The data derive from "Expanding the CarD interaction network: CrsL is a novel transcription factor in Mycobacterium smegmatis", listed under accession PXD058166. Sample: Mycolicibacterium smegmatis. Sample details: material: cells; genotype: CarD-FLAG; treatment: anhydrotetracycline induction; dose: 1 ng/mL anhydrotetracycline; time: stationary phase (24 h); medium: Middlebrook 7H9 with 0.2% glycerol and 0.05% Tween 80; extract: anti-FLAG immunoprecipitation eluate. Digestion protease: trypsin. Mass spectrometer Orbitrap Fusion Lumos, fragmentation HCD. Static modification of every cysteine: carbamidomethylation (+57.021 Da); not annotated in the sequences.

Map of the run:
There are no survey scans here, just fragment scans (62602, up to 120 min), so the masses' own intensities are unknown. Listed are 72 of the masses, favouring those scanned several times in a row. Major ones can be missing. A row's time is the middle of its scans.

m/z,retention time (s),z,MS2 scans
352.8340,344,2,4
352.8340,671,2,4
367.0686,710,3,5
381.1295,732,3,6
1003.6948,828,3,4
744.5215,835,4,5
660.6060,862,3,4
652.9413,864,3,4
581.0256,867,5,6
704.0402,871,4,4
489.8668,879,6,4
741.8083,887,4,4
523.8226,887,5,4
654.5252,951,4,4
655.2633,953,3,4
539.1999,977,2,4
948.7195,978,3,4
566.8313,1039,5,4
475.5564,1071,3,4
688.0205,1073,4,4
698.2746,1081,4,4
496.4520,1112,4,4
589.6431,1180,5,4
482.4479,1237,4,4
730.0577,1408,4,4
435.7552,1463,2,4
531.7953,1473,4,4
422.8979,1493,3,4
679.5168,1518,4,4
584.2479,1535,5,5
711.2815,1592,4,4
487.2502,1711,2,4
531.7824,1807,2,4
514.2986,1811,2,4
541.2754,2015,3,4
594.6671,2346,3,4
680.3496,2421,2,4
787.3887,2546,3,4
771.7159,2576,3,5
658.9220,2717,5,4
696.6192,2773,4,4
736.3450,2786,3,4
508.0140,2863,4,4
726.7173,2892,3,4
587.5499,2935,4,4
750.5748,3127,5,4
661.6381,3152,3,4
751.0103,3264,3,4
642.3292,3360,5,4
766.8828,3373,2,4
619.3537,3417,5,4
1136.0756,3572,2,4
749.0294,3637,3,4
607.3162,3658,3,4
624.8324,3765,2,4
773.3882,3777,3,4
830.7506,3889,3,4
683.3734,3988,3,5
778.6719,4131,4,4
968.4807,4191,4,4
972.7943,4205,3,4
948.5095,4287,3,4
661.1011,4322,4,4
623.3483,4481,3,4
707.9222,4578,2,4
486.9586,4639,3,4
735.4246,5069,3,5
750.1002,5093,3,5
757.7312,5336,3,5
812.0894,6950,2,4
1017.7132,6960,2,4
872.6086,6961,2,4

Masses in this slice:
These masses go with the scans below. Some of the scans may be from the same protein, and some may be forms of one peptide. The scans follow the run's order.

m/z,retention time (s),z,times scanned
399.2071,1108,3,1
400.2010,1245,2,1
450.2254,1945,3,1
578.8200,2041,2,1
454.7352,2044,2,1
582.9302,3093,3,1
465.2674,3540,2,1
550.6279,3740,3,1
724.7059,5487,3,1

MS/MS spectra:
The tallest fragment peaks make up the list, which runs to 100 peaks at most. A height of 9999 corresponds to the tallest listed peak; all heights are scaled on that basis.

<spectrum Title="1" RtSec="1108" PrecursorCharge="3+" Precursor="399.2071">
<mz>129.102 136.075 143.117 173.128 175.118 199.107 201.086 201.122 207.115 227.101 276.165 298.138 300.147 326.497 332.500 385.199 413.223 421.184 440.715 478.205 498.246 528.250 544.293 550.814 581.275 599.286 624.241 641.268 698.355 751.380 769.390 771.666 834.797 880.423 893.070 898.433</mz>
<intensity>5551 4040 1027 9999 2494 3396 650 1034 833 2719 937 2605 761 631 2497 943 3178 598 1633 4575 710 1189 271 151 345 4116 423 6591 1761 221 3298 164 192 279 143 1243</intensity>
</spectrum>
Candidates, best first:
#1 SLPEAVADHTR (0.99)
Assigned peaks: 173.13: a2; 175.12: y1; 199.11: int(PE-CO); 201.09: int(EA); 201.12: b2; 207.12: y3++; 227.10: int(PE); 276.17: y2; 298.14: int(PEA); 300.15: y5++; 332.50: y9+++; 385.20: y7++; 413.22: y3; 440.72: y8-H2O++; 528.25: y4; 581.28: y5-H2O; 599.29: y5; 698.36: y6; 751.38: y7-H2O; 769.39: y7; 880.42: y8-H2O; 898.43: y8

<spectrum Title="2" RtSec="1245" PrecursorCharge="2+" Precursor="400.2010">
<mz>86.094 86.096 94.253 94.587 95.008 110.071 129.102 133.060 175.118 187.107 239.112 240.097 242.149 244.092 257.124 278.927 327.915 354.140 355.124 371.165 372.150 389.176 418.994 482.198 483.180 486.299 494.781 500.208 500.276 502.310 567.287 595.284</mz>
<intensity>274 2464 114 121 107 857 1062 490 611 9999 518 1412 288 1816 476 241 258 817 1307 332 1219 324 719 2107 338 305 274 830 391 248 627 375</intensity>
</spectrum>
Candidates, best first:
#1 QQDQIPA (0.60)
Assigned peaks: 86.10: immonium L/I; 187.11: y2; 239.11: b2-H2O; 240.10: b2-NH3; 242.15: int(QI); 244.09: int(QD); 257.12: b2; 354.14: b3-H2O; 355.12: b3-NH3; 372.15: b3; 482.20: b4-H2O; 483.18: b4-NH3; 500.21: b4; 595.28: b5-H2O

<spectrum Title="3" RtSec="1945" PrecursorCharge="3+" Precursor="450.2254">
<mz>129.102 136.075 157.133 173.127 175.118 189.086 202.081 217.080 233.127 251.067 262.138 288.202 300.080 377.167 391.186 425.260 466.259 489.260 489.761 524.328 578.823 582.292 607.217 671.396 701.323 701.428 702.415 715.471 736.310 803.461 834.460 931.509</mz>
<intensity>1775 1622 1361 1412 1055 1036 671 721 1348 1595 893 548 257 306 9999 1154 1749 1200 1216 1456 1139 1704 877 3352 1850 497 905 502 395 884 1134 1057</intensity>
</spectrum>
Candidates, best first:
#1 TDSNPYFVHLR (0.99)
Assigned peaks: 136.08: immonium Y; 175.12: y1; 189.09: a2; 217.08: b2; 288.20: y2; 425.26: y3; 466.26: y7++; 524.33: y4; 671.40: y5; 834.46: y6; 931.51: y7

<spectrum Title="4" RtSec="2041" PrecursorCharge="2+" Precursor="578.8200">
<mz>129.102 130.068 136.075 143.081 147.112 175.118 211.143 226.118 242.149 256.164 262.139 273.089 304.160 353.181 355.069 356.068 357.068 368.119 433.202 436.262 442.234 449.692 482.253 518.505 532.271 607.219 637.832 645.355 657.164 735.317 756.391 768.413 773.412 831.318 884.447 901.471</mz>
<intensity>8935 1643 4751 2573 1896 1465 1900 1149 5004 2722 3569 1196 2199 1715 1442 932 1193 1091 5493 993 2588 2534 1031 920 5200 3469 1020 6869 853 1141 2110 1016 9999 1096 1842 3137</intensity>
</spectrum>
Candidates, best first:
#1 AALQQLVEER (0.99)
Assigned peaks: 143.08: b2; 175.12: y1; 242.15: int(LQ); 256.16: b3; 304.16: y2; 433.20: y3; 442.23: y7-H2O++; 532.27: y4; 645.36: y5; 756.39: y6-NH3; 773.41: y6; 884.45: y7-NH3; 901.47: y7

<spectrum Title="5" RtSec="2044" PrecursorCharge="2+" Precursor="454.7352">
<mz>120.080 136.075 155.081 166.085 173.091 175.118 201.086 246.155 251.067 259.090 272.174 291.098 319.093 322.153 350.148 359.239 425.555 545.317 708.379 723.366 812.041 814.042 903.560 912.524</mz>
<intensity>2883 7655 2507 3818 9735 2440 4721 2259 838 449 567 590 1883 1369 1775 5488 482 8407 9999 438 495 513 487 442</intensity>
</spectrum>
Candidates, best first:
#1 AEYWLAR (0.98)
Assigned peaks: 136.08: immonium Y; 173.09: a2; 175.12: y1; 201.09: b2; 246.16: y2; 322.15: int(YW-CO); 350.15: int(YW); 359.24: y3; 545.32: y4; 708.38: y5

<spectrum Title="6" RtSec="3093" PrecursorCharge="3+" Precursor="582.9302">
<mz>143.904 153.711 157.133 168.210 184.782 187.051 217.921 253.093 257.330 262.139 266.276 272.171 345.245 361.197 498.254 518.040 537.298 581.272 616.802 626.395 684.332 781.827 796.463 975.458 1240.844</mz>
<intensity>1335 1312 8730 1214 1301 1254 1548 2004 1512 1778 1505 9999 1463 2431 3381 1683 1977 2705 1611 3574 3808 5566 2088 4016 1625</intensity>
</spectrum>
Candidates, best first:
#1 ALGDNDWYQWHWR (0.99)
Assigned peaks: 157.13: a2; 361.20: y2; 498.25: y3; 581.27: y7++; 684.33: y4; 781.83: y11++; 975.46: y6

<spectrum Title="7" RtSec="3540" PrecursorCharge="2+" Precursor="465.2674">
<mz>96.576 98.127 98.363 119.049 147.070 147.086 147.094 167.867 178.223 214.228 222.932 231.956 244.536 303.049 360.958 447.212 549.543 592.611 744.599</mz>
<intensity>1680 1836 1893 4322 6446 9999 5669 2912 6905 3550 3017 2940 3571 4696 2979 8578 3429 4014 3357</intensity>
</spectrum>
Candidates, best first: not identified

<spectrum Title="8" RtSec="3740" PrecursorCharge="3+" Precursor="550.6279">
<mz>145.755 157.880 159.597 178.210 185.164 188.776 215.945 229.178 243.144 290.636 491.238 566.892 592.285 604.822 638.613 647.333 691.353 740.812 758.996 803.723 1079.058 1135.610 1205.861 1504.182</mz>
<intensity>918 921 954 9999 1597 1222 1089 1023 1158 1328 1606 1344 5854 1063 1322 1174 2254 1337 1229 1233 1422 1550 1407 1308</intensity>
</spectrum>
Candidates, best first:
#1 VIADTFAQLVTGQMR (0.90)
Assigned peaks: 185.16: a2; 491.24: y4; 592.29: y5; 647.33: b6; 691.35: y6

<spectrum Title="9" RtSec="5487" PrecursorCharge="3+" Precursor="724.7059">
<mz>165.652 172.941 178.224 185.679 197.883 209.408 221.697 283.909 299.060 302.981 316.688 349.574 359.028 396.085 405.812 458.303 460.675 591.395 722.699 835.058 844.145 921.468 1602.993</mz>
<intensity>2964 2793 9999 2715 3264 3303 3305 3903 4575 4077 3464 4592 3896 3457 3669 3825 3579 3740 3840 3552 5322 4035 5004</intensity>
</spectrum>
Candidates, best first: no peptide assigned

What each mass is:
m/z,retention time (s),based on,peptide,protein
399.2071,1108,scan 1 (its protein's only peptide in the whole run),SLPEAVADHTR,mntH (rests on one peptide)
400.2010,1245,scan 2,QQDQIPA (uncertain),"Conserved membrane protein (I7GG33), if the peptide is right"
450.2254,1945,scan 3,TDSNPYFVHLR,Periplasmic binding protein/LacI transcriptional regulator (I7FVR7)
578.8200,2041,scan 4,AALQQLVEER,Conserved transmembrane protein (A0QR24)
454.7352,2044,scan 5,AEYWLAR,rmt3
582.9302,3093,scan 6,ALGDNDWYQWHWR,rmt3
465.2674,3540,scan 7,unknown,-
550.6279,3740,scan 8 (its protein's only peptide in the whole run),VIADTFAQLVTGQMR,Bifunctional short chain isoprenyl diphosphate synthase (A0QRI9) (rests on one peptide)
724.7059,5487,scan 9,unknown,-

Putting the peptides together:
- Scans 5 and 6: 2 peptides of Rmt3 (rmt3, Q2YHH8). These scans cover residues 52-58 and 94-106 of its 296 residues.